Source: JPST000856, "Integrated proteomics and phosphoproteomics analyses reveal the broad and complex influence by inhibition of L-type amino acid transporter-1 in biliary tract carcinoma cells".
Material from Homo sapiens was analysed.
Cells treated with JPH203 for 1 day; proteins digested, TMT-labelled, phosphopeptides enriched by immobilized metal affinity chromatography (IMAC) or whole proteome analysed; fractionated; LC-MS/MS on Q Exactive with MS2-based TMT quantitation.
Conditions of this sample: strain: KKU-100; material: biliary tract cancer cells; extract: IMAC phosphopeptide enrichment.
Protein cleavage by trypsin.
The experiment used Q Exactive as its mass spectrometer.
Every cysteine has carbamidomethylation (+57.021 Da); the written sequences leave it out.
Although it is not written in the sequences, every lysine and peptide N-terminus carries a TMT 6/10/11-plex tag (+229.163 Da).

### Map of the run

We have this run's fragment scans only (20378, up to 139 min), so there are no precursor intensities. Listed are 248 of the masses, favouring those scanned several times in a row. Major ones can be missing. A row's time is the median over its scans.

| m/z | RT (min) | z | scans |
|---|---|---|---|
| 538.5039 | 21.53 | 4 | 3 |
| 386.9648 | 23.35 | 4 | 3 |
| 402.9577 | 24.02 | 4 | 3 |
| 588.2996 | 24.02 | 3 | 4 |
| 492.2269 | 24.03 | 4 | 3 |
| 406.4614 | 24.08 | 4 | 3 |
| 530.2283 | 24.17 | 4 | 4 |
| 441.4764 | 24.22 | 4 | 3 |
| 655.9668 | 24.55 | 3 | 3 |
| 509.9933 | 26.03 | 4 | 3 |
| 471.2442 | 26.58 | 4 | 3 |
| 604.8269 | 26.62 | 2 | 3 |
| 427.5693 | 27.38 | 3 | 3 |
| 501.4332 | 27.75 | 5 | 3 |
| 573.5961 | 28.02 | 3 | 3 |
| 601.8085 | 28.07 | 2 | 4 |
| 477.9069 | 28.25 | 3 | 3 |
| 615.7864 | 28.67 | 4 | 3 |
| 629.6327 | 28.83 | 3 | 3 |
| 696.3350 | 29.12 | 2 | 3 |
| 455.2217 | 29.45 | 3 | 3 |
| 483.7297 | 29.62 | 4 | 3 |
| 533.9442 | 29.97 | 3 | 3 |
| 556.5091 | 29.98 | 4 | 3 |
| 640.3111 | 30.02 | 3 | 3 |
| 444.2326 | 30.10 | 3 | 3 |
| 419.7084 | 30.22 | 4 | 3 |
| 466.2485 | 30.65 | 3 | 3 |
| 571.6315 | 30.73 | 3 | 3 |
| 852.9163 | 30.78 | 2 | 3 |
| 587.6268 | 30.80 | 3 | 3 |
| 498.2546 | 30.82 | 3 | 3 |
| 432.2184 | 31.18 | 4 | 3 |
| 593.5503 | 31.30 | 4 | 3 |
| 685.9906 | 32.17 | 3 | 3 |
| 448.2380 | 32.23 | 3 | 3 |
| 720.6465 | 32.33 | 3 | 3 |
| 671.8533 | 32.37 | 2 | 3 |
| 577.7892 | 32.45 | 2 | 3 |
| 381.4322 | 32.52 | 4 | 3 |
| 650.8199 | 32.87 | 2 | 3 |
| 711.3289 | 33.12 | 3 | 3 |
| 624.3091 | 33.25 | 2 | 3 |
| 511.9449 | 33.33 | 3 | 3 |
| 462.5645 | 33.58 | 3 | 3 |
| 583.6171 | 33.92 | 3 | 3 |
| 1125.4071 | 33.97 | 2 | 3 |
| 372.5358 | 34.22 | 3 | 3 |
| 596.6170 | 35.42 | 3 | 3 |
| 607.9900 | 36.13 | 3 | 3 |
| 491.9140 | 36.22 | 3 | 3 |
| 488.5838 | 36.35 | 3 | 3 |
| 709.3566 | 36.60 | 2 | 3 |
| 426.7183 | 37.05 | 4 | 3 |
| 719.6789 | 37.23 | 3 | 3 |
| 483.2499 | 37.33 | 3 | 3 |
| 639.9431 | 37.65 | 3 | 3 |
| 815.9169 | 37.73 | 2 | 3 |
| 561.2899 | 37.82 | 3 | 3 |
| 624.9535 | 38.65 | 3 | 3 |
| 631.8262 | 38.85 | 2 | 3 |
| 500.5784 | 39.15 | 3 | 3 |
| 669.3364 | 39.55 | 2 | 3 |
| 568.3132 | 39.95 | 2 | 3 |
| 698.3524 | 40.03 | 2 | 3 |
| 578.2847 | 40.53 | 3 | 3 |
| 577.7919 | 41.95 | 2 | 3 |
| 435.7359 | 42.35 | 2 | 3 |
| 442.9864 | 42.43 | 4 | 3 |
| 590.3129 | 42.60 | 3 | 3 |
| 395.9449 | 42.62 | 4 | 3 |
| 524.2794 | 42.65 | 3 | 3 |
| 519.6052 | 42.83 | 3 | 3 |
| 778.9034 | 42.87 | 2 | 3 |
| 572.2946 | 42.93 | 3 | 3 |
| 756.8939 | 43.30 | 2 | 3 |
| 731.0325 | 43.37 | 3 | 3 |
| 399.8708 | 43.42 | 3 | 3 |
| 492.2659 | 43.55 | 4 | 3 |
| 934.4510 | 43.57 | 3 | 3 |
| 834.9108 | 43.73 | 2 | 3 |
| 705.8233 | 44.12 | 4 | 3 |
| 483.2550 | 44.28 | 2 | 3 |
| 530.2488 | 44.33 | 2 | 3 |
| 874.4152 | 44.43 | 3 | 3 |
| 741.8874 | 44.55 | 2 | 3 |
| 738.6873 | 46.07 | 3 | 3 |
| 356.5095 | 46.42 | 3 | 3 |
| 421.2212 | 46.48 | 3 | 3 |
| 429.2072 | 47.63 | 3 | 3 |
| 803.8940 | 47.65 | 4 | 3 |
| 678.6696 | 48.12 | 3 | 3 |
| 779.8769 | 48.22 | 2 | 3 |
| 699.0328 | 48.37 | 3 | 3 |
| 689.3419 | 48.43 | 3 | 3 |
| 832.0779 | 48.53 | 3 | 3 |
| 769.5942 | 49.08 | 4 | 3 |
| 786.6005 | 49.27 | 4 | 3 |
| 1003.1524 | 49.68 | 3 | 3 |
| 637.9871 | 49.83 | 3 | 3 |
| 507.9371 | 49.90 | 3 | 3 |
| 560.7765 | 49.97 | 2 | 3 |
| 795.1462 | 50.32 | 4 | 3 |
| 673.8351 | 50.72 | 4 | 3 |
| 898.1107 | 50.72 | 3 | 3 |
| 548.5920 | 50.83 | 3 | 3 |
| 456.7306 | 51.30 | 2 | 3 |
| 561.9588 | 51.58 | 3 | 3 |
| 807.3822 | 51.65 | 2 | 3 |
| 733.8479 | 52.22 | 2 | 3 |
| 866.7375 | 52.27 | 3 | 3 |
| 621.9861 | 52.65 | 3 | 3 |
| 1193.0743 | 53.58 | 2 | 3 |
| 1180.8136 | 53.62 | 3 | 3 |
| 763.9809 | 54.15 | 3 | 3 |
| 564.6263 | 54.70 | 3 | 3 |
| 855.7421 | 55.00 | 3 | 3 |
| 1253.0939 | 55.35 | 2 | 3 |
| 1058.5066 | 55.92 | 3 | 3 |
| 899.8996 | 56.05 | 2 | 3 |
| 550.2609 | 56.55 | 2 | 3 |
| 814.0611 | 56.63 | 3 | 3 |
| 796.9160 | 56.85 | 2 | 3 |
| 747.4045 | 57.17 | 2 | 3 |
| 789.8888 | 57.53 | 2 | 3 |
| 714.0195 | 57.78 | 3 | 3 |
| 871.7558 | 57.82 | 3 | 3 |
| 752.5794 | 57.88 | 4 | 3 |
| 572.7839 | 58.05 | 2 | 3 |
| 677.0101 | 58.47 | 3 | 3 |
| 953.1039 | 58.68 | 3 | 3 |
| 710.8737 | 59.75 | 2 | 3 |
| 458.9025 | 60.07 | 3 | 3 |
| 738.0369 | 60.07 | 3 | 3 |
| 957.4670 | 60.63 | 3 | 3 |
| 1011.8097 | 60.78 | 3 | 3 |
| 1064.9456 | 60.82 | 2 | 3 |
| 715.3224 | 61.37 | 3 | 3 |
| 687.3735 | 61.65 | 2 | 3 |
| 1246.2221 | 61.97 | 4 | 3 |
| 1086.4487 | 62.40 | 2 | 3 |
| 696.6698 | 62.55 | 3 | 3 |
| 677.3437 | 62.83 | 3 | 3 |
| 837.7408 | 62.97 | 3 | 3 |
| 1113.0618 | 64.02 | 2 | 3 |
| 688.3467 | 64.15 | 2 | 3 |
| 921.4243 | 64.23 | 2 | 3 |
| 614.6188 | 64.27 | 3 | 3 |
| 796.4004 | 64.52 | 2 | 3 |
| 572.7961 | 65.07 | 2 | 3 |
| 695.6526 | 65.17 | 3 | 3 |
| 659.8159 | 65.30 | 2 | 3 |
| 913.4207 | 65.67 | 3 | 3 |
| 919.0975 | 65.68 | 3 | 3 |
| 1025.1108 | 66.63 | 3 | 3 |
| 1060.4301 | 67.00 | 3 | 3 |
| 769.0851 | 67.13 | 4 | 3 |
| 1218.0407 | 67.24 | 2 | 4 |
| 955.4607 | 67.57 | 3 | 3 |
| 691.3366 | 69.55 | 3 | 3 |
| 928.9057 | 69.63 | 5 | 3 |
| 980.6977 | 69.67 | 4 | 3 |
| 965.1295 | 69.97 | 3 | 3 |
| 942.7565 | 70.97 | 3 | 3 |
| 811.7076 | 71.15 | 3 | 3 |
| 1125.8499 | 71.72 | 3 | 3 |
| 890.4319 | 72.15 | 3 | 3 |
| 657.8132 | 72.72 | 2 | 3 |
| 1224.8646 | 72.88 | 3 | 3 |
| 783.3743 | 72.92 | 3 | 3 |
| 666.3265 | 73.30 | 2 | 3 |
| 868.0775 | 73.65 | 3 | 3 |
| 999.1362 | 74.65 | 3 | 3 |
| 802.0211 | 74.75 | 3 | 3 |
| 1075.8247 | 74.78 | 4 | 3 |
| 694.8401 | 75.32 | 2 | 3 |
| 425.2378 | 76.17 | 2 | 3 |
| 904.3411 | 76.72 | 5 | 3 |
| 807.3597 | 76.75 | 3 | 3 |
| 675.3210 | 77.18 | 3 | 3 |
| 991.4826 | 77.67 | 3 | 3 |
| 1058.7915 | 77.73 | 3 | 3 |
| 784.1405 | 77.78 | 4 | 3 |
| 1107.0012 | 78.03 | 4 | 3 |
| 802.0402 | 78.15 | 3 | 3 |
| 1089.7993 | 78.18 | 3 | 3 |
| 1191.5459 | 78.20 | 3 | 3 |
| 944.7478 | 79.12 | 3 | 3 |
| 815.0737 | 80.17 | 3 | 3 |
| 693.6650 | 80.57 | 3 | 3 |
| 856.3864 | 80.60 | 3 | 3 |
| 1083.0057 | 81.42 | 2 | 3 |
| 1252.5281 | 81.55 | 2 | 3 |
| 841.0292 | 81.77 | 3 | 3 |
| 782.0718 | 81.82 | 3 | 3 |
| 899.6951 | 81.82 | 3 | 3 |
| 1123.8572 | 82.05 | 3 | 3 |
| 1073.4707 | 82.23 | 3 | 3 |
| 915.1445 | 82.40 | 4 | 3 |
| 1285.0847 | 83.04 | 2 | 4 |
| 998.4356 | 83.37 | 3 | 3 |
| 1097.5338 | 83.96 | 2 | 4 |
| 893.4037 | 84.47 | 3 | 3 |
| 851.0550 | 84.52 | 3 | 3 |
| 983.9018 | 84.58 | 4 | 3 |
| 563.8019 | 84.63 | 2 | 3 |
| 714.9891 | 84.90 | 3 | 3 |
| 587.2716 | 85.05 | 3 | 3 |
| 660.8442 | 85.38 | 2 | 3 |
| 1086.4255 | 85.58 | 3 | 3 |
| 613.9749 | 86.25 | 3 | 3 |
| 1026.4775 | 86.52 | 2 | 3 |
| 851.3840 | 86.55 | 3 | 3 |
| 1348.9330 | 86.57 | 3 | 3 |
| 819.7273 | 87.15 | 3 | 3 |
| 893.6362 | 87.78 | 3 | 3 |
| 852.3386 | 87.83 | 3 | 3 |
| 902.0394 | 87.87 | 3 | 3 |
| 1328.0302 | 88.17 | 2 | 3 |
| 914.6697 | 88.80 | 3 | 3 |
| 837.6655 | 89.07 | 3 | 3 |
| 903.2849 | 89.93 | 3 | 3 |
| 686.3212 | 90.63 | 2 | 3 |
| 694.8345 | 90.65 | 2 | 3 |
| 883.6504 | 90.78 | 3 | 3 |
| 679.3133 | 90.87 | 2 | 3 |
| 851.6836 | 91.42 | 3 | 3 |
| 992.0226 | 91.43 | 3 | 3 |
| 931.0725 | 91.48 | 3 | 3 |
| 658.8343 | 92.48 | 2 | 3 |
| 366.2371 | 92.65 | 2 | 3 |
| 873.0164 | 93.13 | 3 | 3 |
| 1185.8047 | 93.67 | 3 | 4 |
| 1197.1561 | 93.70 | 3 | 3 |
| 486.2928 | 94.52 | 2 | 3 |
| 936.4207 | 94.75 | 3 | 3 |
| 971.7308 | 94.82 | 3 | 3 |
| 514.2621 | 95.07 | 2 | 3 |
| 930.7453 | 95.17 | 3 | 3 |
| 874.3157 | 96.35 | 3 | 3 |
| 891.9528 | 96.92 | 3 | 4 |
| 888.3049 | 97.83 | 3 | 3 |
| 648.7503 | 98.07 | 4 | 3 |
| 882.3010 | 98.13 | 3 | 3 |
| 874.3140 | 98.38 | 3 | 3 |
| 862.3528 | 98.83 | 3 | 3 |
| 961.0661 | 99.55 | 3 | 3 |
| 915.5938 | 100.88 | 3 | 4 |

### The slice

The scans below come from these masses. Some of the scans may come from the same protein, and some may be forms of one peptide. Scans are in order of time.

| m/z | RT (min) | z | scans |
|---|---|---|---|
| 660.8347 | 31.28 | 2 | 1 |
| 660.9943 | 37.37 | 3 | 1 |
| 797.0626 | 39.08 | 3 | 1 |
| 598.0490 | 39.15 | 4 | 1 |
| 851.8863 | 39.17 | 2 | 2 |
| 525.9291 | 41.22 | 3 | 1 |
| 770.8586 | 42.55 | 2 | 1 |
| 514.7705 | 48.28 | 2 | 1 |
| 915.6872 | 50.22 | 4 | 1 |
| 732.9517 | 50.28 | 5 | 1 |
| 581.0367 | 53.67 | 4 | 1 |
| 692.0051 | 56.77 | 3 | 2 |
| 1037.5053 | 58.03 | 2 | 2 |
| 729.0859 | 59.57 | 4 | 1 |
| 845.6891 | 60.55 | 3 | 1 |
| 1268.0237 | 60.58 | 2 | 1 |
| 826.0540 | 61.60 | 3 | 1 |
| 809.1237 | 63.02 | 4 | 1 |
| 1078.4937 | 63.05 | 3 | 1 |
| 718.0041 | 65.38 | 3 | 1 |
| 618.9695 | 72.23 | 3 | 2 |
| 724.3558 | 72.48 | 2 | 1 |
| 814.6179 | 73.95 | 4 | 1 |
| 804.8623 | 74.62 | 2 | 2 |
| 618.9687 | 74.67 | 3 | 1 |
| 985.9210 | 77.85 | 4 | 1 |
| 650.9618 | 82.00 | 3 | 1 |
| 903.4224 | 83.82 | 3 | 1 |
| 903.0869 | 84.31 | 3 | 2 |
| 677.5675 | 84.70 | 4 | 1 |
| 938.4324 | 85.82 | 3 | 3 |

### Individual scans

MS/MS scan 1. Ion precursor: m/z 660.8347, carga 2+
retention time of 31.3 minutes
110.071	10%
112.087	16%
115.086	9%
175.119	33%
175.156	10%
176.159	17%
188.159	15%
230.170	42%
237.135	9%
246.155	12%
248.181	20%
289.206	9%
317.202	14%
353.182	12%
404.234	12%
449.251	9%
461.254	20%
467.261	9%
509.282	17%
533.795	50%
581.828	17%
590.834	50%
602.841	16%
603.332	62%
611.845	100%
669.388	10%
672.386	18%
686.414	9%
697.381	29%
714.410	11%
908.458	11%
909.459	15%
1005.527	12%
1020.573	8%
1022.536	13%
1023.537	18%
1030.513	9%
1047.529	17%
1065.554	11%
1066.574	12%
Fragment matches: 175.119 y1 +R, 246.155 y2 +A, 317.202 b1 +S, 404.234 b2 +S, 461.254 b3 +G, 714.410 b5 +PR, 509.282 y5-H3PO4, 697.381 b5-NH3, 289.206 a1, 686.414 a5, 611.845 precursor-H3PO4^2, 112.087 immonium R-NH3, 230.170 intact tag
Sequence: SSGPRPPS[Phospho]AR [99%]
Source protein: UBX domain-containing protein 2B (UBXN2B, Q14CS0)

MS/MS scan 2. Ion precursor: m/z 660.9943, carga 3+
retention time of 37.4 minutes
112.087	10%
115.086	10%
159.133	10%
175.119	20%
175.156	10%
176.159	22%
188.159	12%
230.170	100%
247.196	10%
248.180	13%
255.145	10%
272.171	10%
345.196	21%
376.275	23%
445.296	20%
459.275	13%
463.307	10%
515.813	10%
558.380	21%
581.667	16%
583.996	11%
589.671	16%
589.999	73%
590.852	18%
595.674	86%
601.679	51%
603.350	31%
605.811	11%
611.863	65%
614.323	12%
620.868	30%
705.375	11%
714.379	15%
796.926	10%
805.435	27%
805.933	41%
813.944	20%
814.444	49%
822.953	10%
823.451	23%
Fragment matches: 376.275 y1 +K, 345.196 b1 +D, 445.296 y2-H3PO4, 558.380 y3-H3PO4, 515.813 y7-H3PO4^2, 614.323 b9-H3PO4^2, 112.087 immonium R-NH3, 230.170 intact tag
Sequence: DRANS[Phospho]TQSRLS[Phospho]K [65%] / DRANS[Phospho]TQS[Phospho]RLSK [10%] / DRANS[Phospho]T[Phospho]QSRLSK [5%]
The fragments leave the site open.
Source protein: WD repeat-containing protein 20 (WDR20, Q8TBZ3), if the peptide is right

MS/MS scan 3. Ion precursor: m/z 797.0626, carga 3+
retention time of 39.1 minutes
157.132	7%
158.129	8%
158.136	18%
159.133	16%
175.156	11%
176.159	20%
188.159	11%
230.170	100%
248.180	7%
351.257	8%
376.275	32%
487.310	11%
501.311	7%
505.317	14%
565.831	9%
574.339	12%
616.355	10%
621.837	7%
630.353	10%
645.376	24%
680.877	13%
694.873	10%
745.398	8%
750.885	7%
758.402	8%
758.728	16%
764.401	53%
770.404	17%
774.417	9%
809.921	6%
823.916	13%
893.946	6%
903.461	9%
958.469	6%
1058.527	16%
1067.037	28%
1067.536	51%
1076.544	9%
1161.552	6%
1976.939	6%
Fragment matches: 376.275 y1 +K, 505.317 y2 +E, 501.311 b4^2, 565.831 b5^2 +E, 630.353 b6^2 +E, 694.873 b7^2 +E, 823.916 b9^2 +EE, 487.310 y2-H2O, 574.339 y3-H3PO4, 645.376 y4-H3PO4, 774.417 y5-H3PO4, 903.461 y6-H3PO4, 1161.552 y8-H3PO4, 621.837 b6-NH3^2, 750.885 b8-NH3^2, 893.946 b11-H3PO4^2, 958.469 b12-H3PO4^2, 764.401 precursor-H3PO4^3, 230.170 intact tag
Sequence: KREEEEEEEAS[Phospho]EK [99%]
Source protein: Pre-mRNA-splicing factor ATP-dependent RNA helicase DHX16 (DHX16, O60231)

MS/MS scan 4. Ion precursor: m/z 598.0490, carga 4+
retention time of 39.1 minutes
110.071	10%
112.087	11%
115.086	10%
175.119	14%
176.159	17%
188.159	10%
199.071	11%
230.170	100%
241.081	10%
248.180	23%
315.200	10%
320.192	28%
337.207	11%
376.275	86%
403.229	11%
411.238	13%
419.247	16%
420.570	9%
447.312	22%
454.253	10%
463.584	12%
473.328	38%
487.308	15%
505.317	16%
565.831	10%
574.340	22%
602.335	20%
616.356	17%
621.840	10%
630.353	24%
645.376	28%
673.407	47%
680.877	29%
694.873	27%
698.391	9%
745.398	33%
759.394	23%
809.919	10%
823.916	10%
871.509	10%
The same neutral mass as scan 3, in a different charge state and at about the same time. The peaks in common include that scan's b5^2, b6^2, b7^2, b9^2, y1 and y2.
Fragment matches: 376.275 y1 +K, 505.317 y2 +E, 565.831 b5^2, 630.353 b6^2 +E, 420.570 b6^3, 694.873 b7^2 +E, 463.584 b7^3, 759.394 b8^2 +E, 823.916 b9^2 +E, 487.308 y2-H2O, 574.340 y3-H3PO4, 645.376 y4-H3PO4, 621.840 b6-NH3^2, 112.087 immonium R-NH3, 230.170 intact tag
Sequence: KREEEEEEEAS[Phospho]EK [99%]
Source protein: Pre-mRNA-splicing factor ATP-dependent RNA helicase DHX16 (DHX16, O60231)

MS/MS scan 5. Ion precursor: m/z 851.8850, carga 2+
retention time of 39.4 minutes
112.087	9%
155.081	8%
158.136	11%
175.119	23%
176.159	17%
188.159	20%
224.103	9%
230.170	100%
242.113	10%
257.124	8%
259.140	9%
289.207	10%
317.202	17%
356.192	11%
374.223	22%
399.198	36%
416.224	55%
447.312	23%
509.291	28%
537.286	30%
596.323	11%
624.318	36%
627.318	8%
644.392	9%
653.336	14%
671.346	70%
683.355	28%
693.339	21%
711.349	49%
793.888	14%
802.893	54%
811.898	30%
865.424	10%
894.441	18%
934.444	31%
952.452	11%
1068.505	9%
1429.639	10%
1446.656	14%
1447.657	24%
Fragment matches: 175.119 y1 +R, 416.224 y4 +PGS, 671.346 y7 +PGT, 317.202 b1 +S, 374.223 b2 +G, 537.286 b3 +Y, 624.318 b4 +S, 711.349 b5 +S, 865.424 b7 +PG, 399.198 y4-NH3, 653.336 y7-H2O, 894.441 y10-H3PO4, 1068.505 y12-H3PO4, 693.339 b5-H2O, 934.444 b8-H3PO4, 289.207 a1, 509.291 a3, 596.323 a4, 683.355 a5, 802.893 precursor-H3PO4^2, 155.081 int PG, 224.103 int SPG-H2O, 242.113 int SPG, 112.087 immonium R-NH3, 230.170 intact tag
Sequence: SGYSSPGS[Phospho]PGTPGSR [65%] / SGYSSPGSPGT[Phospho]PGSR [35%]
The fragments leave the site open.
Source protein: Microtubule-associated protein tau (MAPT, P10636)

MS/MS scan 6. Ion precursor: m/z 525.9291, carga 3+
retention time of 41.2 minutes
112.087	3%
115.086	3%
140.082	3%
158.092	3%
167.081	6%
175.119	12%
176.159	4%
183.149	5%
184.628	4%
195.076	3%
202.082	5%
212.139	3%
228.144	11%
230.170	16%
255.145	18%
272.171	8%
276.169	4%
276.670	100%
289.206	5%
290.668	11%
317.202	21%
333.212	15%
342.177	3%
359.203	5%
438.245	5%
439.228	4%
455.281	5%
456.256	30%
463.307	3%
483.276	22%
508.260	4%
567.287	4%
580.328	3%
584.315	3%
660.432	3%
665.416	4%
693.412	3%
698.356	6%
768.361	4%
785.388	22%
Fragment matches: 175.119 y1 +R, 272.171 y2 +P, 359.203 y3 +S, 456.256 y4 +P, 584.315 y5 +Q, 698.356 y6 +N, 785.388 y7 +S, 317.202 b1 +S, 158.092 y1-NH3, 255.145 y2-NH3, 342.177 y3-NH3, 438.245 y4-H2O, 439.228 y4-NH3, 567.287 y5-NH3, 768.361 y7-NH3, 483.276 b3-H3PO4, 580.328 b4-H3PO4, 693.412 b5-H3PO4, 289.206 a1, 202.082 int SN, 112.087 immonium R-NH3, 230.170 intact tag
Sequence: SPS[Phospho]PISNQPSPR [98%]
Source protein: TGF-beta-activated kinase 1 and MAP3K7-binding protein 3 (TAB3, Q8N5C8)

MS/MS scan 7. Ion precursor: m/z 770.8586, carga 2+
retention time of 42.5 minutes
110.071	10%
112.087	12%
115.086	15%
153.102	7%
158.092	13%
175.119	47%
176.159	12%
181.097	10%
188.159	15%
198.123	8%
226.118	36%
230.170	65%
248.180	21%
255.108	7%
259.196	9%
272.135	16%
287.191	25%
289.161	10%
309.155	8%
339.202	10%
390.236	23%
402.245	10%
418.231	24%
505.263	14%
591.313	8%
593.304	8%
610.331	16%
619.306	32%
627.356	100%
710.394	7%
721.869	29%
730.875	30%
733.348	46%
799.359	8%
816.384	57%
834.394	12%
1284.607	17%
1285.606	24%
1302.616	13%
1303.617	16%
Fragment matches: 175.119 y1 +R, 289.161 y2 +N, 402.245 y3 +L, 627.356 y5 +PQ, 287.191 b1 +G, 418.231 b2 +M, 505.263 b3 +S, 619.306 b4 +N, 733.348 b5 +N, 158.092 y1-NH3, 272.135 y2-NH3, 610.331 y5-NH3, 710.394 y6-H3PO4, 816.384 b6-H3PO4, 259.196 a1, 390.236 a2, 591.313 a4, 721.869 precursor-H3PO4^2, 198.123 int PQ-CO, 226.118 int PQ, 339.202 int PQL, 112.087 immonium R-NH3, 230.170 intact tag
Sequence: GMSNNT[Phospho]PQLNR [99%]
Source protein: CCR4-NOT transcription complex subunit 2 (CNOT2, Q9NZN8)

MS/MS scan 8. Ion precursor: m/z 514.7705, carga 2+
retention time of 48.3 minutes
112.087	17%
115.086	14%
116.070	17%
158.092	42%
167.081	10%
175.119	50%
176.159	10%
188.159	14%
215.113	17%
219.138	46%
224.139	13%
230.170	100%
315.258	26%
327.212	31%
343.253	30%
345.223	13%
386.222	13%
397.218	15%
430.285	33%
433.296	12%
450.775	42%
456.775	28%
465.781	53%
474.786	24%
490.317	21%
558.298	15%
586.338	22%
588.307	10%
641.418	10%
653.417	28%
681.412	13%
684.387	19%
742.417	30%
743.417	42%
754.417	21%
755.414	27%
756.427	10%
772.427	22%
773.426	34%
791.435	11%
Fragment matches: 175.119 y1 +R, 345.223 y3 +LG, 343.253 b1 +L, 430.285 b2 +S, 158.092 y1-NH3, 215.113 y2-NH3, 327.212 y3-H2O, 588.307 y6-H3PO4, 586.338 b4-H3PO4, 315.258 a1, 465.781 precursor-H3PO4^2, 112.087 immonium R-NH3, 230.170 intact tag
Sequence: LSSS[Phospho]LGR [65%] / LSS[Phospho]SLGR [20%] / ISSS[Phospho]LGR [10%]
Source protein: Rhotekin (RTKN, Q9BST9) (or a close relative)

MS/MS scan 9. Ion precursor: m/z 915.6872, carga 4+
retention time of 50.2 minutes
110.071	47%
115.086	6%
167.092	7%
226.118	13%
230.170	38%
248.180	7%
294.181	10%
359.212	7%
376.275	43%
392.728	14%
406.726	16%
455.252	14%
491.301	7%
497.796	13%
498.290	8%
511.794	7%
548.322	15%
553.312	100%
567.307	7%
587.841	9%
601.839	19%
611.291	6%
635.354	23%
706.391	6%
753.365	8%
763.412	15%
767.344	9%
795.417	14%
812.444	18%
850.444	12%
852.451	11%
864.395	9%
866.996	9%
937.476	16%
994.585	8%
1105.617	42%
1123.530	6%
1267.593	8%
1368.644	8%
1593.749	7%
Fragment matches: 376.275 y1 +K, 491.301 y2 +D, 548.322 y3 +G, 635.354 y4 +S, 706.391 y5 +A, 763.412 y6 +G, 850.444 y7 +S, 937.476 y8 +S, 1123.530 y10 +GE, 1267.593 y12 +GS, 1368.644 y13 +T, 1593.749 y15 +PQ, 359.212 b1 +E, 812.444 b5, 406.726 b5^2, 455.252 b6^2 +P, 511.794 b7^2 +L, 498.290 b2-NH3, 795.417 b5-NH3, 1105.617 b8-H3PO4, 553.312 b8-H3PO4^2, 601.839 b9-H3PO4^2, 852.451 b14-H3PO4^2, 226.118 int QP, 110.071 immonium H, 230.170 intact tag
Sequence: ERPAEPLT[Phospho]PPPSYGHQPQTGSGESSGASGDK [99%]
Source protein: Transforming growth factor beta-1-induced transcript 1 protein (TGFB1I1, O43294)

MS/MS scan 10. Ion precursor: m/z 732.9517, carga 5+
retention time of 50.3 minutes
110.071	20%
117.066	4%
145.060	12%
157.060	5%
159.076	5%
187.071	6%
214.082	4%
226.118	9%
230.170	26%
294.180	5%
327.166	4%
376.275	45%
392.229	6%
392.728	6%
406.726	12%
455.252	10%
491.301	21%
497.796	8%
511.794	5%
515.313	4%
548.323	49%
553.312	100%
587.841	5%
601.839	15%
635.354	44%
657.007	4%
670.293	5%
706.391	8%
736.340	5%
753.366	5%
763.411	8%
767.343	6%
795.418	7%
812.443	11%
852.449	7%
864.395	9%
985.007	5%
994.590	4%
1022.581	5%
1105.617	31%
Fragment matches: 376.275 y1 +K, 491.301 y2 +D, 548.323 y3 +G, 635.354 y4 +S, 706.391 y5 +A, 763.411 y6 +G, 515.313 b2 +ER, 812.443 b5 +PAE, 406.726 b5^2, 455.252 b6^2 +P, 1022.581 b7 +L, 511.794 b7^2, 795.418 b5-NH3, 1105.617 b8-H3PO4, 553.312 b8-H3PO4^2, 601.839 b9-H3PO4^2, 852.449 b14-H3PO4^2, 985.007 b16-H3PO4^2, 994.590 a7, 117.066 int GS-CO, 145.060 int GS, 159.076 int TG, 187.071 int GE, 226.118 int QP, 327.166 int PQT, 670.293 int PSYGHQ, 110.071 immonium H, 230.170 intact tag
Sequence: ERPAEPLT[Phospho]PPPSYGHQPQTGSGESSGASGDK with an M+1 precursor [90%]
Source protein: Transforming growth factor beta-1-induced transcript 1 protein (TGFB1I1, O43294)

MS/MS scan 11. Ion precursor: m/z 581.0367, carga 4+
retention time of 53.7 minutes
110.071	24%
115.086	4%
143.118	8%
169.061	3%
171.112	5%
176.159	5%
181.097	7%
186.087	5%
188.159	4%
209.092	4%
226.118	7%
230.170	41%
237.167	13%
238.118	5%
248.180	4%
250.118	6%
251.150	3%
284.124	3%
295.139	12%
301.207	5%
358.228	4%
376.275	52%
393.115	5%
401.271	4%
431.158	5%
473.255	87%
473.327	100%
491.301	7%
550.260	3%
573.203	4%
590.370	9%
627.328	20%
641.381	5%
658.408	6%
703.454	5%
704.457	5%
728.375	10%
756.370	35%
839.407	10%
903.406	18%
Fragment matches: 376.275 y1 +K, 473.327 y2 +P, 237.167 y2^2, 658.408 y4 +GQ, 301.207 b1 +A, 358.228 b2 +G, 473.255 b3 +D, 627.328 b5 +PG, 756.370 b6 +E, 903.406 b7 +M[Oxidation], 641.381 y4-NH3, 839.407 b7-CH4SO, 728.375 a6, 143.118 int GL-CO, 171.112 int GL, 186.087 int GQ, 226.118 int PQ, 284.124 int PGE, 393.115 int PQS[Phospho], 431.158 int PGEM[Oxidation], 230.170 intact tag
Sequence: AGDPGEM[Oxidation]PQS[Phospho]PTGLGQPK [85%] / AGDPGEM[Oxidation]PQSPT[Phospho]GLGQPK [10%]
The fragments leave the site open.
Source protein: Bromodomain adjacent to zinc finger domain protein 2A (BAZ2A, Q9UIF9)

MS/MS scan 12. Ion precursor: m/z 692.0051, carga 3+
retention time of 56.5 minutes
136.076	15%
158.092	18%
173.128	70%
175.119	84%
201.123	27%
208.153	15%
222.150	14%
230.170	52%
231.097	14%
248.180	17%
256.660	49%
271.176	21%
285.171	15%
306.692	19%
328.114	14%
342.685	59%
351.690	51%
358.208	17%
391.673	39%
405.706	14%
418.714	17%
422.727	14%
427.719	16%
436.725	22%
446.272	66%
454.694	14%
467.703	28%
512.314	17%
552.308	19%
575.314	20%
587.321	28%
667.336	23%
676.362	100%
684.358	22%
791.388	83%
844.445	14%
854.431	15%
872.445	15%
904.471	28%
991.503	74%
Fragment matches: 175.119 y1 +R, 446.272 y4 +ASI, 575.314 y5 +E, 676.362 y6 +T, 791.388 y7 +D, 904.471 y8 +I, 991.503 y9 +S, 222.150 b2^2 +RG, 391.673 b5^2 +S[Phospho]GD, 158.092 y1-NH3, 271.176 y2-NH3, 358.208 y3-NH3, 512.314 b3-H3PO4, 256.660 b3-H3PO4^2, 285.171 b4-H3PO4^2, 684.358 b5-H3PO4, 342.685 b5-H3PO4^2, 872.445 b7-H3PO4, 436.725 b7-H3PO4^2, 173.128 int SI-CO, 201.123 int SI, 231.097 int TE, 230.170 intact tag
Sequence: RGS[Phospho]GDTSISIDTEASIR [99%]
Source protein: Leucine-rich repeat flightless-interacting protein 1 (LRRFIP1, Q32MZ4)

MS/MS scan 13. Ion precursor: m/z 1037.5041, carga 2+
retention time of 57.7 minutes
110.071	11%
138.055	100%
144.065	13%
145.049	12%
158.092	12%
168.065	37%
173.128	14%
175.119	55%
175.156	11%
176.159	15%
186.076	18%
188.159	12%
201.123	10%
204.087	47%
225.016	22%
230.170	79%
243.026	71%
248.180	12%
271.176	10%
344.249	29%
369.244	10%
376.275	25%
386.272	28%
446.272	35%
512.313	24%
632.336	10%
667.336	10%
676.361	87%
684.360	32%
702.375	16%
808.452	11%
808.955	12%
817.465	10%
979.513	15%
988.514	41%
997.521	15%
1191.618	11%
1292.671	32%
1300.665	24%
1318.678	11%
Same neutral mass as scan 12, in a different charge state. Recurring here: scan 12's y1, y4 and y6.
Fragment matches: 175.119 y1 +R, 446.272 y4 +ASI, 676.361 y6 +TE, 1191.618 y11, 1292.671 y12 +T, 386.272 b1 +R, 158.092 y1-NH3, 271.176 y2-NH3, 512.313 b3-H3PO4, 684.360 b5-H3PO4, 1300.665 b11-H3PO4, 988.514 precursor-H3PO4^2, 230.170 intact tag
Sequence: RGS[Phospho]GDTSISIDTEASIR [85%]
Source protein: Leucine-rich repeat flightless-interacting protein 1 (LRRFIP1, Q32MZ4)

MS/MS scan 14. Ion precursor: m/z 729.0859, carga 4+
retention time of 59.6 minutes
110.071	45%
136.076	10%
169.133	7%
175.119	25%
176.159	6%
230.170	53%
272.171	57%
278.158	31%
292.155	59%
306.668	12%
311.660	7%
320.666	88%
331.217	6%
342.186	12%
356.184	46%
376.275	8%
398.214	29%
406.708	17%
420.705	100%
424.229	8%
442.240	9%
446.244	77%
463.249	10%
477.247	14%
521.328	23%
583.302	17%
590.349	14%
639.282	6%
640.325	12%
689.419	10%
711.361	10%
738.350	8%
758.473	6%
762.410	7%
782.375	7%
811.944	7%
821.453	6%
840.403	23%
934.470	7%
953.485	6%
Fragment matches: 175.119 y1 +R, 272.171 y2 +P, 331.217 b1 +T, 446.244 b2 +D, 583.302 b3 +H, 292.155 b3^2, 640.325 b4 +G, 320.666 b4^2, 711.361 b5 +A, 356.184 b5^2, 840.403 b6 +E, 420.705 b6^2, 953.485 b7 +I, 477.247 b7^2, 442.240 y4-H3PO4, 311.660 b4-H2O^2, 821.453 b11-H3PO4^2, 521.328 int YK, 110.071 immonium H, 136.076 immonium Y, 230.170 intact tag
Sequence: TDHGAEIVYKS[Phospho]PVVS[Phospho]GDTS[Phospho]PR [75%] / TDHGAEIVYKS[Phospho]PVVS[Phospho]GDT[Phospho]SPR [10%]
The fragments leave the site open.
Source protein: Microtubule-associated protein tau (MAPT, P10636)

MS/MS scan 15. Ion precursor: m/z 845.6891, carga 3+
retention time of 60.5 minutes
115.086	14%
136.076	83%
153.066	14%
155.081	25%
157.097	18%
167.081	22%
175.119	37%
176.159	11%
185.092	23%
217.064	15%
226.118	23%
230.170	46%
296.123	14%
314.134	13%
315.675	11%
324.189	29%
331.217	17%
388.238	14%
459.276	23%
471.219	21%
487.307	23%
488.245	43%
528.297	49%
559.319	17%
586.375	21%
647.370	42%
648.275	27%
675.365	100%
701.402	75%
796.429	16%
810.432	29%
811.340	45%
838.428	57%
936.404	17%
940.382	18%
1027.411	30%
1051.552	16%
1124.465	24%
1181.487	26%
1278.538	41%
Fragment matches: 175.119 y1 +R, 488.245 y4 +PSE, 648.275 y5 +C, 811.340 y6 +Y, 940.382 y7 +E, 1027.411 y8 +S, 1124.465 y9 +P, 1181.487 y10 +G, 1278.538 y11 +P, 331.217 b1 +T, 459.276 b2 +Q, 936.404 b5 +S[Phospho]FY, 471.219 y4-NH3, 528.297 b3-H3PO4, 675.365 b4-H3PO4, 838.428 b5-H3PO4, 155.081 int PG, 157.097 int SP-CO, 167.081 int SP-H2O, 185.092 int SP, 296.123 int PSE-H2O, 314.134 int PSE, 136.076 immonium Y, 230.170 intact tag
Sequence: TQS[Phospho]FYM[Oxidation]SSPGPSEYCPSER [99%]
Source protein: Protein spire homolog 1 (SPIRE1, Q08AE8)

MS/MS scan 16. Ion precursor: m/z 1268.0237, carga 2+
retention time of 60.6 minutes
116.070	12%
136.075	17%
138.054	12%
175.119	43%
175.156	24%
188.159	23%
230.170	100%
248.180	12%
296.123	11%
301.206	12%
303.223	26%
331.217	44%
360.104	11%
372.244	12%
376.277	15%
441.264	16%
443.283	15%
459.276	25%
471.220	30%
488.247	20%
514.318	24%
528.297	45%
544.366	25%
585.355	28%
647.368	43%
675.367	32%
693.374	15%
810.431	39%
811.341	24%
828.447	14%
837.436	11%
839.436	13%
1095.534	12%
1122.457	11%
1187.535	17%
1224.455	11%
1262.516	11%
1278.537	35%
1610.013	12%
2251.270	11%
Same neutral mass as scan 15, in a different charge state and at about the same time. A modification may sit on another residue here, which would move the fragments between the two sites. Recurring here: scan 15's b1, b2, y1, y4, y6 and y11.
Fragment matches: 175.119 y1 +R, 488.247 y4 +PSE, 811.341 y6 +YC, 1278.537 y11, 331.217 b1 +T, 459.276 b2 +Q, 693.374 b4 +SF, 471.220 y4-NH3, 441.264 b2-H2O, 528.297 b3-H2O, 675.367 b4-H2O, 303.223 a1, 136.075 immonium Y, 230.170 intact tag
Sequence: TQSFYM[Oxidation]SS[Phospho]PGPSEYCPSER [50%] / TQS[Phospho]FYM[Oxidation]SSPGPSEYCPSER [25%] / TQSFYM[Oxidation]S[Phospho]SPGPSEYCPSER [10%]
The fragments leave the site open.
Source protein: Protein spire homolog 1 (SPIRE1, Q08AE8)

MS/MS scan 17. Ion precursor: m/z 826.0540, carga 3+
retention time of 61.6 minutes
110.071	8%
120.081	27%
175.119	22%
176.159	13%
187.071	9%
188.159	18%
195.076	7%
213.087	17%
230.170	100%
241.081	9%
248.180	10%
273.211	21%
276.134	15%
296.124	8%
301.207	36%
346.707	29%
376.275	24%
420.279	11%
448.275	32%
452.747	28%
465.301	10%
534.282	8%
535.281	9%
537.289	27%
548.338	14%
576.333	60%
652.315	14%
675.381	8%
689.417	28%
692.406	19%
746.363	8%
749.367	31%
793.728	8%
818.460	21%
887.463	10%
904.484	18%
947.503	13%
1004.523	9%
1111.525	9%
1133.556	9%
Fragment matches: 376.275 y1 +K, 120.081 immonium F, 230.170 intact tag
Sequence: RAFQLEEGEET[Phospho]EPDCK [60%] / MSRGTRESACCMLTSWASR [15%]
Different peptides fit this precursor.
Source protein: Coilin (COIL, P38432), if the peptide is right

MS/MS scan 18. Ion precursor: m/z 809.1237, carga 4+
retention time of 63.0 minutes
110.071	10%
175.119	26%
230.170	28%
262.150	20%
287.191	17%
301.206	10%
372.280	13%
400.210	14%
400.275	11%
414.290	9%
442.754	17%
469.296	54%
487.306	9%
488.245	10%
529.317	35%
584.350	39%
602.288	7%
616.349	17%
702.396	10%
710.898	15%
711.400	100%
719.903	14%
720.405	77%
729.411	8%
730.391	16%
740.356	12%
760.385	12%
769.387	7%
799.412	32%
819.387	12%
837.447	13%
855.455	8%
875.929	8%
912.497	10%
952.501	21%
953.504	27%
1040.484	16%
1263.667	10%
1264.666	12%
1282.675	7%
Fragment matches: 175.119 y1 +R, 262.150 y2 +S, 488.245 y4 +PE, 602.288 y5 +N, 1040.484 y9, 740.356 y13^2, 819.387 y15^2 +SA, 875.929 y16^2 +L, 301.206 b1 +A, 414.290 b2 +L, 529.317 b3 +D, 616.349 b4 +S, 730.391 b5 +N, 799.412 b6-H3PO4, 912.497 b7-H3PO4, 702.396 a5, 110.071 immonium H, 230.170 intact tag
Sequence: ALDSNS[Phospho]LENDDLSAPGREPGHFNPESR [99%]
Source protein: Leucine-rich repeat flightless-interacting protein 1 (LRRFIP1, Q32MZ4)

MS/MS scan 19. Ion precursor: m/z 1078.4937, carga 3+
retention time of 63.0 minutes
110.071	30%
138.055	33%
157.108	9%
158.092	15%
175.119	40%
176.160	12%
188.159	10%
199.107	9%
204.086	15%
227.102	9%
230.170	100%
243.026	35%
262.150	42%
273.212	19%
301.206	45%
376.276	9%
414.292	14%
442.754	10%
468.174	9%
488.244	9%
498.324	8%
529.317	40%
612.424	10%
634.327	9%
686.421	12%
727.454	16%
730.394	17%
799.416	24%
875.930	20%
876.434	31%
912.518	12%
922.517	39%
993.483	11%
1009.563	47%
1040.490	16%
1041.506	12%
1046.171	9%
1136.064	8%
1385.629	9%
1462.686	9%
Same neutral mass as scan 18, in a different charge state and at about the same time. Recurring here: scan 18's b2, b3, b5, y1, y2, y4, y9 and y16^2.
Fragment matches: 175.119 y1 +R, 262.150 y2 +S, 488.244 y4 +PE, 1040.490 y9, 875.930 y16^2, 301.206 b1 +A, 414.292 b2 +L, 529.317 b3 +D, 730.394 b5 +SN, 157.108 y1-H2O, 158.092 y1-NH3, 1462.686 y13-NH3, 799.416 b6-H3PO4, 1385.629 b11-H3PO4, 273.212 a1, 199.107 int EP-CO, 227.102 int EP, 110.071 immonium H, 230.170 intact tag, 876.434 y16^2 isotope
Sequence: ALDSNS[Phospho]LENDDLSAPGREPGHFNPESR [85%]
Source protein: Leucine-rich repeat flightless-interacting protein 1 (LRRFIP1, Q32MZ4)

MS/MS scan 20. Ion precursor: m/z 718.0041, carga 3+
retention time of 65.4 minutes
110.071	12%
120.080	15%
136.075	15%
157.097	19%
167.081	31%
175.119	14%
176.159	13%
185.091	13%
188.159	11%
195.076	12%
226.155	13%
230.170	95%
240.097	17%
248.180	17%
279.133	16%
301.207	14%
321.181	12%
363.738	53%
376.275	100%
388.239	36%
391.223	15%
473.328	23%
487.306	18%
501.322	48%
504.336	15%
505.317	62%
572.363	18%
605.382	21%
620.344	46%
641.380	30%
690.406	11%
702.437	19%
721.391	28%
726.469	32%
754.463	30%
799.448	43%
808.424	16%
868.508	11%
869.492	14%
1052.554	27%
Fragment matches: 376.275 y1 +K, 505.317 y2 +E, 301.207 b1 +A, 388.239 b2 +S, 501.322 b3 +L, 572.363 b4 +A, 487.306 y2-H2O, 641.380 b5-H3PO4, 754.463 b6-H3PO4, 869.492 b7-H3PO4, 473.328 a3, 230.170 intact tag
Sequence: ASLAS[Phospho]LDSNPS[Phospho]TNEK [45%] / ASLAS[Phospho]LDSNPST[Phospho]NEK [40%] / ASLAS[Phospho]LDS[Phospho]NPSTNEK [10%]
The fragments leave the site open.
Source protein: Dedicator of cytokinesis protein 10 (DOCK10, Q96BY6)

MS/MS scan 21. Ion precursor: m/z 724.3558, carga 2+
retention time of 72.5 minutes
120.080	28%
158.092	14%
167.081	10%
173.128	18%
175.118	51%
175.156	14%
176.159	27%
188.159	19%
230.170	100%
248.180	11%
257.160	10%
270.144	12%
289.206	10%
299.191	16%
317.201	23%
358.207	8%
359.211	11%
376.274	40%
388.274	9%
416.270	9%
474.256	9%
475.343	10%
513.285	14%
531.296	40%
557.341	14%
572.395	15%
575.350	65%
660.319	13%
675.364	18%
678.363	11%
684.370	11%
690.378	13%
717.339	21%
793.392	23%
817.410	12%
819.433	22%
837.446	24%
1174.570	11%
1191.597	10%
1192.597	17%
Fragment matches: 175.118 y1 +R, 317.201 b1 +S, 416.270 b2 +V, 531.296 b3 +D, 678.363 b4 +F, 793.392 b5 +D, 158.092 y1-NH3, 257.160 y2-NH3, 358.207 y3-NH3, 557.341 y5-H3PO4, 819.433 y7-H3PO4, 513.285 b3-H2O, 289.206 a1, 388.274 a2, 675.364 precursor-H3PO4^2, 120.080 immonium F, 230.170 intact tag
Sequence: SVDFDS[Phospho]LTVR [90%] / SVDFDSLT[Phospho]VR [5%]
The fragments leave the site open.
Source protein: CD2-associated protein (CD2AP, Q9Y5K6)

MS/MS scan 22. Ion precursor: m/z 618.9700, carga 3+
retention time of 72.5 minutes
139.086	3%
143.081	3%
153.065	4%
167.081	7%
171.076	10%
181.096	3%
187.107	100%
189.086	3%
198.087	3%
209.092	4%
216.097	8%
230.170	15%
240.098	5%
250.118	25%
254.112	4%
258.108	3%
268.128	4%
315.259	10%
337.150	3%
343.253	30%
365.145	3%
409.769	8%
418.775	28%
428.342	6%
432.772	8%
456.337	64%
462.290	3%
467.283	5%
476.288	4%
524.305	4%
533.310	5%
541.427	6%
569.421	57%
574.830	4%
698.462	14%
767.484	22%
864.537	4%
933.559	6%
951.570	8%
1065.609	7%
Fragment matches: 187.107 y2 +PA, 343.253 b1 +L, 456.337 b2 +I, 569.421 b3 +I, 698.462 b4 +E, 767.484 b5-H3PO4, 864.537 b6-H3PO4, 951.570 b7-H3PO4, 1065.609 b8-H3PO4, 315.259 a1, 428.342 a2, 541.427 a3, 171.076 int TS-H2O, 189.086 int TS, 198.087 int NT-H2O, 216.097 int NT, 230.170 intact tag
Sequence: LIIES[Phospho]PSNTSSTEPA [98%]
Source protein: Coilin (COIL, P38432)

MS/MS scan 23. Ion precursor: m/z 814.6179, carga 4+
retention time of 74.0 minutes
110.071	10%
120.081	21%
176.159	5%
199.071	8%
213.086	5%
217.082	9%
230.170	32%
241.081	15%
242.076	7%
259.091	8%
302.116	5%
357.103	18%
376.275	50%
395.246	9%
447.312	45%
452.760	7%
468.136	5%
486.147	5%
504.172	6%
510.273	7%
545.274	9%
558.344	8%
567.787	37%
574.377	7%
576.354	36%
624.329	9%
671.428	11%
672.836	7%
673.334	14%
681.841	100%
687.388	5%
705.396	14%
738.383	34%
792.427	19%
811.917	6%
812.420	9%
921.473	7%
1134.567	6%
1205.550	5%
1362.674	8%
Fragment matches: 376.275 y1 +K, 447.312 y2 +A, 576.354 y3 +E, 705.396 y4 +E, 792.427 y5 +S, 921.473 y6 +E, 395.246 b3^2 +SKD, 452.760 b4^2 +D, 510.273 b5^2 +D, 1134.567 b6 +D, 567.787 b6^2, 624.329 b7^2 +I, 1362.674 b8 +D, 681.841 b8^2, 738.383 b9^2 +L, 811.917 b10^2 +F, 558.344 y3-H2O, 687.388 y4-H2O, 672.836 b8-H2O^2, 673.334 b8-NH3^2, 199.071 int ES-H2O, 217.082 int ES, 241.081 int EE-H2O, 259.091 int EE, 120.081 immonium F, 230.170 intact tag, 812.420 b10^2 isotope
Sequence: SKDDDDIDLFGS[Phospho]DDEEESEEAK [99%]
Source protein: Elongation factor 1-beta (EEF1B2, P24534)

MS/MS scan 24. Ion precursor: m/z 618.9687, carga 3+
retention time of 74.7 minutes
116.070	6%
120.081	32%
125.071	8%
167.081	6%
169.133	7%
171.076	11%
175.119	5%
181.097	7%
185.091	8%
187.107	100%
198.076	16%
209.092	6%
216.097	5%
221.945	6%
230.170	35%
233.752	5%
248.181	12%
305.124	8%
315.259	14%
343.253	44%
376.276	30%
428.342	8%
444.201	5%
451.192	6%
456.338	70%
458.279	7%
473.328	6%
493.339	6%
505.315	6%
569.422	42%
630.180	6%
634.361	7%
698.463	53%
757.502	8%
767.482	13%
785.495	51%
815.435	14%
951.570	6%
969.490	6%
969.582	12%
Fragment matches: 187.107 y2 +PA, 343.253 b1 +L, 456.338 b2 +I, 569.422 b3 +I, 698.463 b4 +E, 785.495 b5 +S, 969.582 b7 +PS, 767.482 b5-H2O, 951.570 b7-H2O, 315.259 a1, 428.342 a2, 757.502 a5, 167.081 int SP-H2O, 185.091 int SP, 216.097 int NT, 230.170 intact tag
Sequence: LIIESPSNTSS[Phospho]TEPA [30%] / LIIESPSNT[Phospho]SSTEPA [25%] / LIIESPSNTS[Phospho]STEPA [25%] / LIIESPSNTSST[Phospho]EPA [20%]
The fragments leave the site open.
Source protein: Coilin (COIL, P38432)

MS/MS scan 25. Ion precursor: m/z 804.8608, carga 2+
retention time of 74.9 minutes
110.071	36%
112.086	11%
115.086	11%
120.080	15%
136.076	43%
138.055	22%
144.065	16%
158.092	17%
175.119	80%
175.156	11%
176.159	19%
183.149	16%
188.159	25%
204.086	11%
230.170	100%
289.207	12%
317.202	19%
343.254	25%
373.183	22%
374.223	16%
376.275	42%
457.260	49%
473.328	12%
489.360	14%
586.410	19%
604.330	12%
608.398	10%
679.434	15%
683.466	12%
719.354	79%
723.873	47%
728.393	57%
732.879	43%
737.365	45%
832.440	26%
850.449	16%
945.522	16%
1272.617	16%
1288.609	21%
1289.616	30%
Fragment matches: 175.119 y1 +R, 317.202 b1 +S, 374.223 b2 +G, 158.092 y1-NH3, 373.183 y3-CH4SO, 728.393 y6-CH4SO, 457.260 b3-H3PO4, 604.330 b4-H3PO4, 719.354 b5-H3PO4, 832.440 b6-H3PO4, 945.522 b7-H3PO4, 289.207 a1, 112.086 immonium R-NH3, 120.080 immonium F, 230.170 intact tag
Sequence: SGT[Phospho]FDLLEM[Oxidation]DR [99%]
Source protein: 4'-phosphopantetheine phosphatase (PANK4, Q9NVE7)

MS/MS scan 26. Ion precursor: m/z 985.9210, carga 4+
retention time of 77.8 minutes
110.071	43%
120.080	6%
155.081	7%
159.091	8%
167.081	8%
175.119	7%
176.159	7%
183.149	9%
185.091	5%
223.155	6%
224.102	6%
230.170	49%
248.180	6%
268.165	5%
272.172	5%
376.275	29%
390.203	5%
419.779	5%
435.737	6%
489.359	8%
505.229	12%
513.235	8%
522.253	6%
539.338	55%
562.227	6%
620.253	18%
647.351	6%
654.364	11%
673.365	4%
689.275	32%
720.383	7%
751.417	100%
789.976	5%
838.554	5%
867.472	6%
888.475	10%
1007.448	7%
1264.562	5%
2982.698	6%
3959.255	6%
Fragment matches: 376.275 y1 +K, 539.338 y2 +Y, 654.364 y3 +D, 751.417 y4 +P, 888.475 y5 +H, 390.203 b1 +C, 505.229 b2 +D, 620.253 b3 +D, 435.737 y5-H2O^2, 689.275 b4-H3PO4, 562.227 b7-H3PO4^2, 155.081 int PG, 167.081 int PS-H2O, 185.091 int PS, 268.165 int PGL, 647.351 int PGLELH, 110.071 immonium H, 159.091 immonium W, 230.170 intact tag
Sequence: CDDS[Phospho]PRT[Phospho]PSNT[Phospho]PSAEADWSPGLELHPDYK [35%] / CDDS[Phospho]PRT[Phospho]PSNTPSAEADWS[Phospho]PGLELHPDYK [20%] / CDDS[Phospho]PRT[Phospho]PSNTPS[Phospho]AEADWSPGLELHPDYK [10%] / CDDS[Phospho]PRT[Phospho]PS[Phospho]NTPSAEADWSPGLELHPDYK [10%]
The fragments leave the site open.
Source protein: Deoxynucleoside triphosphate triphosphohydrolase SAMHD1 (SAMHD1, Q9Y3Z3), if the peptide is right

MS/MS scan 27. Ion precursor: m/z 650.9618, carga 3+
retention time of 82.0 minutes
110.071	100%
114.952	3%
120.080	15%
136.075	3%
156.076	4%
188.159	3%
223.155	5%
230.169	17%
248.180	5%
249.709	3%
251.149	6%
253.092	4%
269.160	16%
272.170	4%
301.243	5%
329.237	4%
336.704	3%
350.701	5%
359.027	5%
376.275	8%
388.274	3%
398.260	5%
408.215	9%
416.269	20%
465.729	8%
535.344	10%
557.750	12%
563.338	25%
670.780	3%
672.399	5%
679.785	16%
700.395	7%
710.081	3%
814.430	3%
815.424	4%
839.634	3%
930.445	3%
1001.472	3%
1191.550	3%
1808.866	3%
Fragment matches: 269.160 y2 +HI, 329.237 b1 +V, 416.269 b2 +S, 563.338 b3 +F, 700.395 b4 +H, 350.701 b4^2, 815.424 b5 +D, 408.215 b5^2, 930.445 b6 +D, 465.729 b6^2, 251.149 y2-H2O, 398.260 b2-H2O, 557.750 b8-H3PO4^2, 679.785 b10-H3PO4^2, 301.243 a1, 388.274 a2, 535.344 a3, 672.399 a4, 253.092 int HD, 110.071 immonium H, 120.080 immonium F, 230.169 intact tag
Sequence: VSFHDDS[Phospho]DEDLLHI [99%]
Source protein: Cation-independent mannose-6-phosphate receptor (IGF2R, P11717)

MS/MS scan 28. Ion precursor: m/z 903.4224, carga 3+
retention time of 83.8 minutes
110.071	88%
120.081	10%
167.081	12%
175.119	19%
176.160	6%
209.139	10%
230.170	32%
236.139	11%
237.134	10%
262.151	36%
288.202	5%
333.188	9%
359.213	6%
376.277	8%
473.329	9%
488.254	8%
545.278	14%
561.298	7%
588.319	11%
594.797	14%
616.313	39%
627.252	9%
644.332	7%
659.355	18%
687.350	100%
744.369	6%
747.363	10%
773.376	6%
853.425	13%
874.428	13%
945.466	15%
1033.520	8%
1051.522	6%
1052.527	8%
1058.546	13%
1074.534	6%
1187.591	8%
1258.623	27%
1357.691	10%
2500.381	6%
Fragment matches: 175.119 y1 +R, 333.188 y3 +SA, 561.298 y5 +VE, 359.213 b1 +E, 488.254 b2 +E, 545.278 b3 +G, 616.313 b4 +A, 687.350 b5 +A, 773.376 y7-CH4SO, 874.428 y8-CH4SO, 945.466 y9-CH4SO, 1058.546 y10-CH4SO, 1187.591 y11-CH4SO, 1258.623 y12-CH4SO, 1357.691 y13-CH4SO, 853.425 b7-H3PO4, 1051.522 b9-H3PO4, 594.797 b10-H3PO4^2, 644.332 b11-H3PO4^2, 744.369 b13-H3PO4^2, 1074.534 b19-H3PO4^2, 588.319 a4, 659.355 a5, 209.139 int HV-CO, 237.134 int HV, 110.071 immonium H, 230.170 intact tag, 1052.527 b9-H3PO4 isotope
Sequence: EEGAAPS[Phospho]PTHVAELATM[Oxidation]EVESAR with an M+1 precursor [80%] / EEGAAPSPT[Phospho]HVAELATM[Oxidation]EVESAR with an M+1 precursor [15%]
The fragments leave the site open.
Source protein: Sorting nexin-15 (SNX15, Q9NRS6)

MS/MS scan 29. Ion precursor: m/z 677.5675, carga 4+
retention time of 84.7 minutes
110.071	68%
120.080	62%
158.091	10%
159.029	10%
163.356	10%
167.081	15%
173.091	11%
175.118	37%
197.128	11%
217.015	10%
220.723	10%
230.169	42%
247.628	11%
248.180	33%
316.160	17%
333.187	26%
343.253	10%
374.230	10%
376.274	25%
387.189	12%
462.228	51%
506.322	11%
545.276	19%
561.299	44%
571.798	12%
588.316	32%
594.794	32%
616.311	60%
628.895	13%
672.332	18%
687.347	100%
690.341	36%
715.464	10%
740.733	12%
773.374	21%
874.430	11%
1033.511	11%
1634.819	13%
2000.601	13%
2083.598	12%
Fragment matches: 175.118 y1 +R, 333.187 y3 +SA, 462.228 y4 +E, 561.299 y5 +V, 690.341 y6 +E, 545.276 b3 +EEG, 616.311 b4 +A, 687.347 b5 +A, 158.091 y1-NH3, 316.160 y3-NH3, 672.332 y6-H2O, 773.374 y7-CH4SO, 594.794 b10-H3PO4^2, 588.316 a4, 173.091 int AT, 387.189 int VESA, 110.071 immonium H, 230.169 intact tag
Sequence: EEGAAPS[Phospho]PTHVAELATM[Oxidation]EVESAR [75%] / EEGAAPSPT[Phospho]HVAELATM[Oxidation]EVESAR [15%]
The fragments leave the site open.
Source protein: Sorting nexin-15 (SNX15, Q9NRS6)

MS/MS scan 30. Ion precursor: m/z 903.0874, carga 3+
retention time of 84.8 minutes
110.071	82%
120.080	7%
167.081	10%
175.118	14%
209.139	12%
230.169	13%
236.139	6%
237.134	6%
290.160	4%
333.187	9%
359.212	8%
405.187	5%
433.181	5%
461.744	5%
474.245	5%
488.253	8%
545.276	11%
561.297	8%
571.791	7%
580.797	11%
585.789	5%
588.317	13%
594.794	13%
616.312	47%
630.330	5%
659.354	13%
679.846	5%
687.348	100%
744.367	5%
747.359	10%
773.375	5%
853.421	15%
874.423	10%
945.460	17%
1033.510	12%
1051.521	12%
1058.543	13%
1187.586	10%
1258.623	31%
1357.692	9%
Fragment matches: 175.118 y1 +R, 333.187 y3 +SA, 561.297 y5 +VE, 359.212 b1 +E, 488.253 b2 +E, 545.276 b3 +G, 616.312 b4 +A, 687.348 b5 +A, 773.375 y7-CH4SO, 874.423 y8-CH4SO, 945.460 y9-CH4SO, 1058.543 y10-CH4SO, 1187.586 y11-CH4SO, 1258.623 y12-CH4SO, 1357.692 y13-CH4SO, 853.421 b7-H3PO4, 1051.521 b9-H3PO4, 594.794 b10-H3PO4^2, 679.846 b12-H3PO4^2, 744.367 b13-H3PO4^2, 588.317 a4, 659.354 a5, 209.139 int HV-CO, 237.134 int HV, 110.071 immonium H, 230.169 intact tag
Sequence: EEGAAPS[Phospho]PTHVAELATM[Oxidation]EVESAR [80%] / EEGAAPSPT[Phospho]HVAELATM[Oxidation]EVESAR [15%]
The fragments leave the site open.
Source protein: Sorting nexin-15 (SNX15, Q9NRS6)

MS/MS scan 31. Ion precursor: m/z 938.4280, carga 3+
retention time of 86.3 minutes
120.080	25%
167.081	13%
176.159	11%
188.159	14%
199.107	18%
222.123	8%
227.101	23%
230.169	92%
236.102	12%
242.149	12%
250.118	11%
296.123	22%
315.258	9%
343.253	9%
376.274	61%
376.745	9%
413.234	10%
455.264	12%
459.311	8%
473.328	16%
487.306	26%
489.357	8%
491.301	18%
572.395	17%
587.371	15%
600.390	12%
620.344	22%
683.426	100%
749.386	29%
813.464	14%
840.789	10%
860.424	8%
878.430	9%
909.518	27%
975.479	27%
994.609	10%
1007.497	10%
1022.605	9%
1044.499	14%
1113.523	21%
Fragment matches: 376.274 y1 +K, 491.301 y2 +D, 620.344 y3 +E, 749.386 y4 +E, 878.430 y5 +E, 975.479 y6 +P, 343.253 b1 +L, 487.306 b3 +GS, 600.390 b4 +L, 1007.497 b7 +T[Phospho]PE, 860.424 y5-H2O, 1044.499 y7-H3PO4, 683.426 b5-H3PO4, 909.518 b7-H3PO4, 1022.605 b8-H3PO4, 315.258 a1, 459.311 a3, 572.395 a4, 199.107 int PE-CO, 227.101 int PE, 230.169 intact tag
Sequence: LGSLT[Phospho]PEIVST[Phospho]PSS[Phospho]PEEEDK [50%] / LGSLT[Phospho]PEIVS[Phospho]TPSS[Phospho]PEEEDK [25%] / LGSLT[Phospho]PEIVSTPS[Phospho]S[Phospho]PEEEDK [15%]
The fragments leave the site open.
Source protein: UBX domain-containing protein 2B (UBXN2B, Q14CS0)

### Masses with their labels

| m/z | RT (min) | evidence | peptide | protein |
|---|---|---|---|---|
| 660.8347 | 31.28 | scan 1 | SSGPRPPS[Phospho]AR | UBXN2B |
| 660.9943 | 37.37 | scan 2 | DRANS[Phospho]TQSRLS[Phospho]K (uncertain) | WDR20, if the peptide is right |
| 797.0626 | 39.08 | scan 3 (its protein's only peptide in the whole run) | KREEEEEEEAS[Phospho]EK | DHX16 (rests on one peptide) |
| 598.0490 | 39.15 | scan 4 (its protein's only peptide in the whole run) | KREEEEEEEAS[Phospho]EK | DHX16 (rests on one peptide) |
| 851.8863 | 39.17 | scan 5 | SGYSSPGS[Phospho]PGTPGSR (site uncertain) | MAPT |
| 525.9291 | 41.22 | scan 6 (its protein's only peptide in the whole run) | SPS[Phospho]PISNQPSPR | TAB3 (rests on one peptide) |
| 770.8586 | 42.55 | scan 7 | GMSNNT[Phospho]PQLNR | CNOT2 |
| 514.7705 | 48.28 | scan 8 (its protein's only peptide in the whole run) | LSSS[Phospho]LGR (site uncertain) | RTKN (or a close relative) (rests on one peptide) |
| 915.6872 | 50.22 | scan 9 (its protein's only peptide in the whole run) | ERPAEPLT[Phospho]PPPSYGHQPQTGSGESSGASGDK | TGFB1I1 (rests on one peptide) |
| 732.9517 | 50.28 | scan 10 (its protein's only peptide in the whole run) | ERPAEPLT[Phospho]PPPSYGHQPQTGSGESSGASGDK with an M+1 precursor | TGFB1I1 (rests on one peptide) |
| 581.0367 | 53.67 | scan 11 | AGDPGEM[Oxidation]PQS[Phospho]PTGLGQPK (site uncertain) | BAZ2A |
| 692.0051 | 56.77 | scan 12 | RGS[Phospho]GDTSISIDTEASIR | LRRFIP1 |
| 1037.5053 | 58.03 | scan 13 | RGS[Phospho]GDTSISIDTEASIR | LRRFIP1 |
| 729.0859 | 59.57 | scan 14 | TDHGAEIVYKS[Phospho]PVVS[Phospho]GDTS[Phospho]PR (site uncertain) | MAPT |
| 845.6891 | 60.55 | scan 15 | TQS[Phospho]FYM[Oxidation]SSPGPSEYCPSER | SPIRE1 |
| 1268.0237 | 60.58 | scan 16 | TQSFYM[Oxidation]SS[Phospho]PGPSEYCPSER (site uncertain) | SPIRE1 |
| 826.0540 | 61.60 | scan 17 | RAFQLEEGEET[Phospho]EPDCK (uncertain) | COIL, if the peptide is right |
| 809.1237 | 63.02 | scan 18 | ALDSNS[Phospho]LENDDLSAPGREPGHFNPESR | LRRFIP1 |
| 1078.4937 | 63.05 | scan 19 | ALDSNS[Phospho]LENDDLSAPGREPGHFNPESR | LRRFIP1 |
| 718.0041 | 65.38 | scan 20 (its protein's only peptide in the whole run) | ASLAS[Phospho]LDSNPS[Phospho]TNEK (site uncertain) | DOCK10 (rests on one peptide) |
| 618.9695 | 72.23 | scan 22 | LIIES[Phospho]PSNTSSTEPA | COIL |
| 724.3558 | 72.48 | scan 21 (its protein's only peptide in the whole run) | SVDFDS[Phospho]LTVR (site uncertain) | CD2AP (rests on one peptide) |
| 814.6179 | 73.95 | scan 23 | SKDDDDIDLFGS[Phospho]DDEEESEEAK | EEF1B2 |
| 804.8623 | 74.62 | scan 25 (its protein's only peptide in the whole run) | SGT[Phospho]FDLLEM[Oxidation]DR | PANK4 (rests on one peptide) |
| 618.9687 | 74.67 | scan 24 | LIIESPSNTSS[Phospho]TEPA (site uncertain) | COIL |
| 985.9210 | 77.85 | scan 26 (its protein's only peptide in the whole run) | CDDS[Phospho]PRT[Phospho]PSNT[Phospho]PSAEADWSPGLELHPDYK (only a guess) | SAMHD1, if the peptide is right (rests on one peptide) |
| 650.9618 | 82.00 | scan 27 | VSFHDDS[Phospho]DEDLLHI | IGF2R |
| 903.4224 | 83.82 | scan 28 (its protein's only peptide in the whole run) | EEGAAPS[Phospho]PTHVAELATM[Oxidation]EVESAR with an M+1 precursor (site uncertain) | SNX15 (rests on one peptide) |
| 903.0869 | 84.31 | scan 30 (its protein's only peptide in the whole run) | EEGAAPS[Phospho]PTHVAELATM[Oxidation]EVESAR (site uncertain) | SNX15 (rests on one peptide) |
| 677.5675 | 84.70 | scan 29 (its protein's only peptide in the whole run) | EEGAAPS[Phospho]PTHVAELATM[Oxidation]EVESAR (site uncertain) | SNX15 (rests on one peptide) |
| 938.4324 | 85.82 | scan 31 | LGSLT[Phospho]PEIVST[Phospho]PSS[Phospho]PEEEDK (site uncertain) | UBXN2B |

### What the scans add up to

- Scans 1 and 31: 2 peptides of UBX domain-containing protein 2B (UBXN2B, Q14CS0). These scans cover residues 16-25 and 222-241 of its 331 residues.
- Scans 5 and 14: 2 peptides of Microtubule-associated protein tau (MAPT, P10636). These scans cover residues 512-526 and 703-723 of its 758 residues.
- Scans 12, 13, 18 and 19: 2 peptides of Leucine-rich repeat flightless-interacting protein 1 (LRRFIP1, Q32MZ4). These scans cover residues 118-134 and 763-789 of its 808 residues.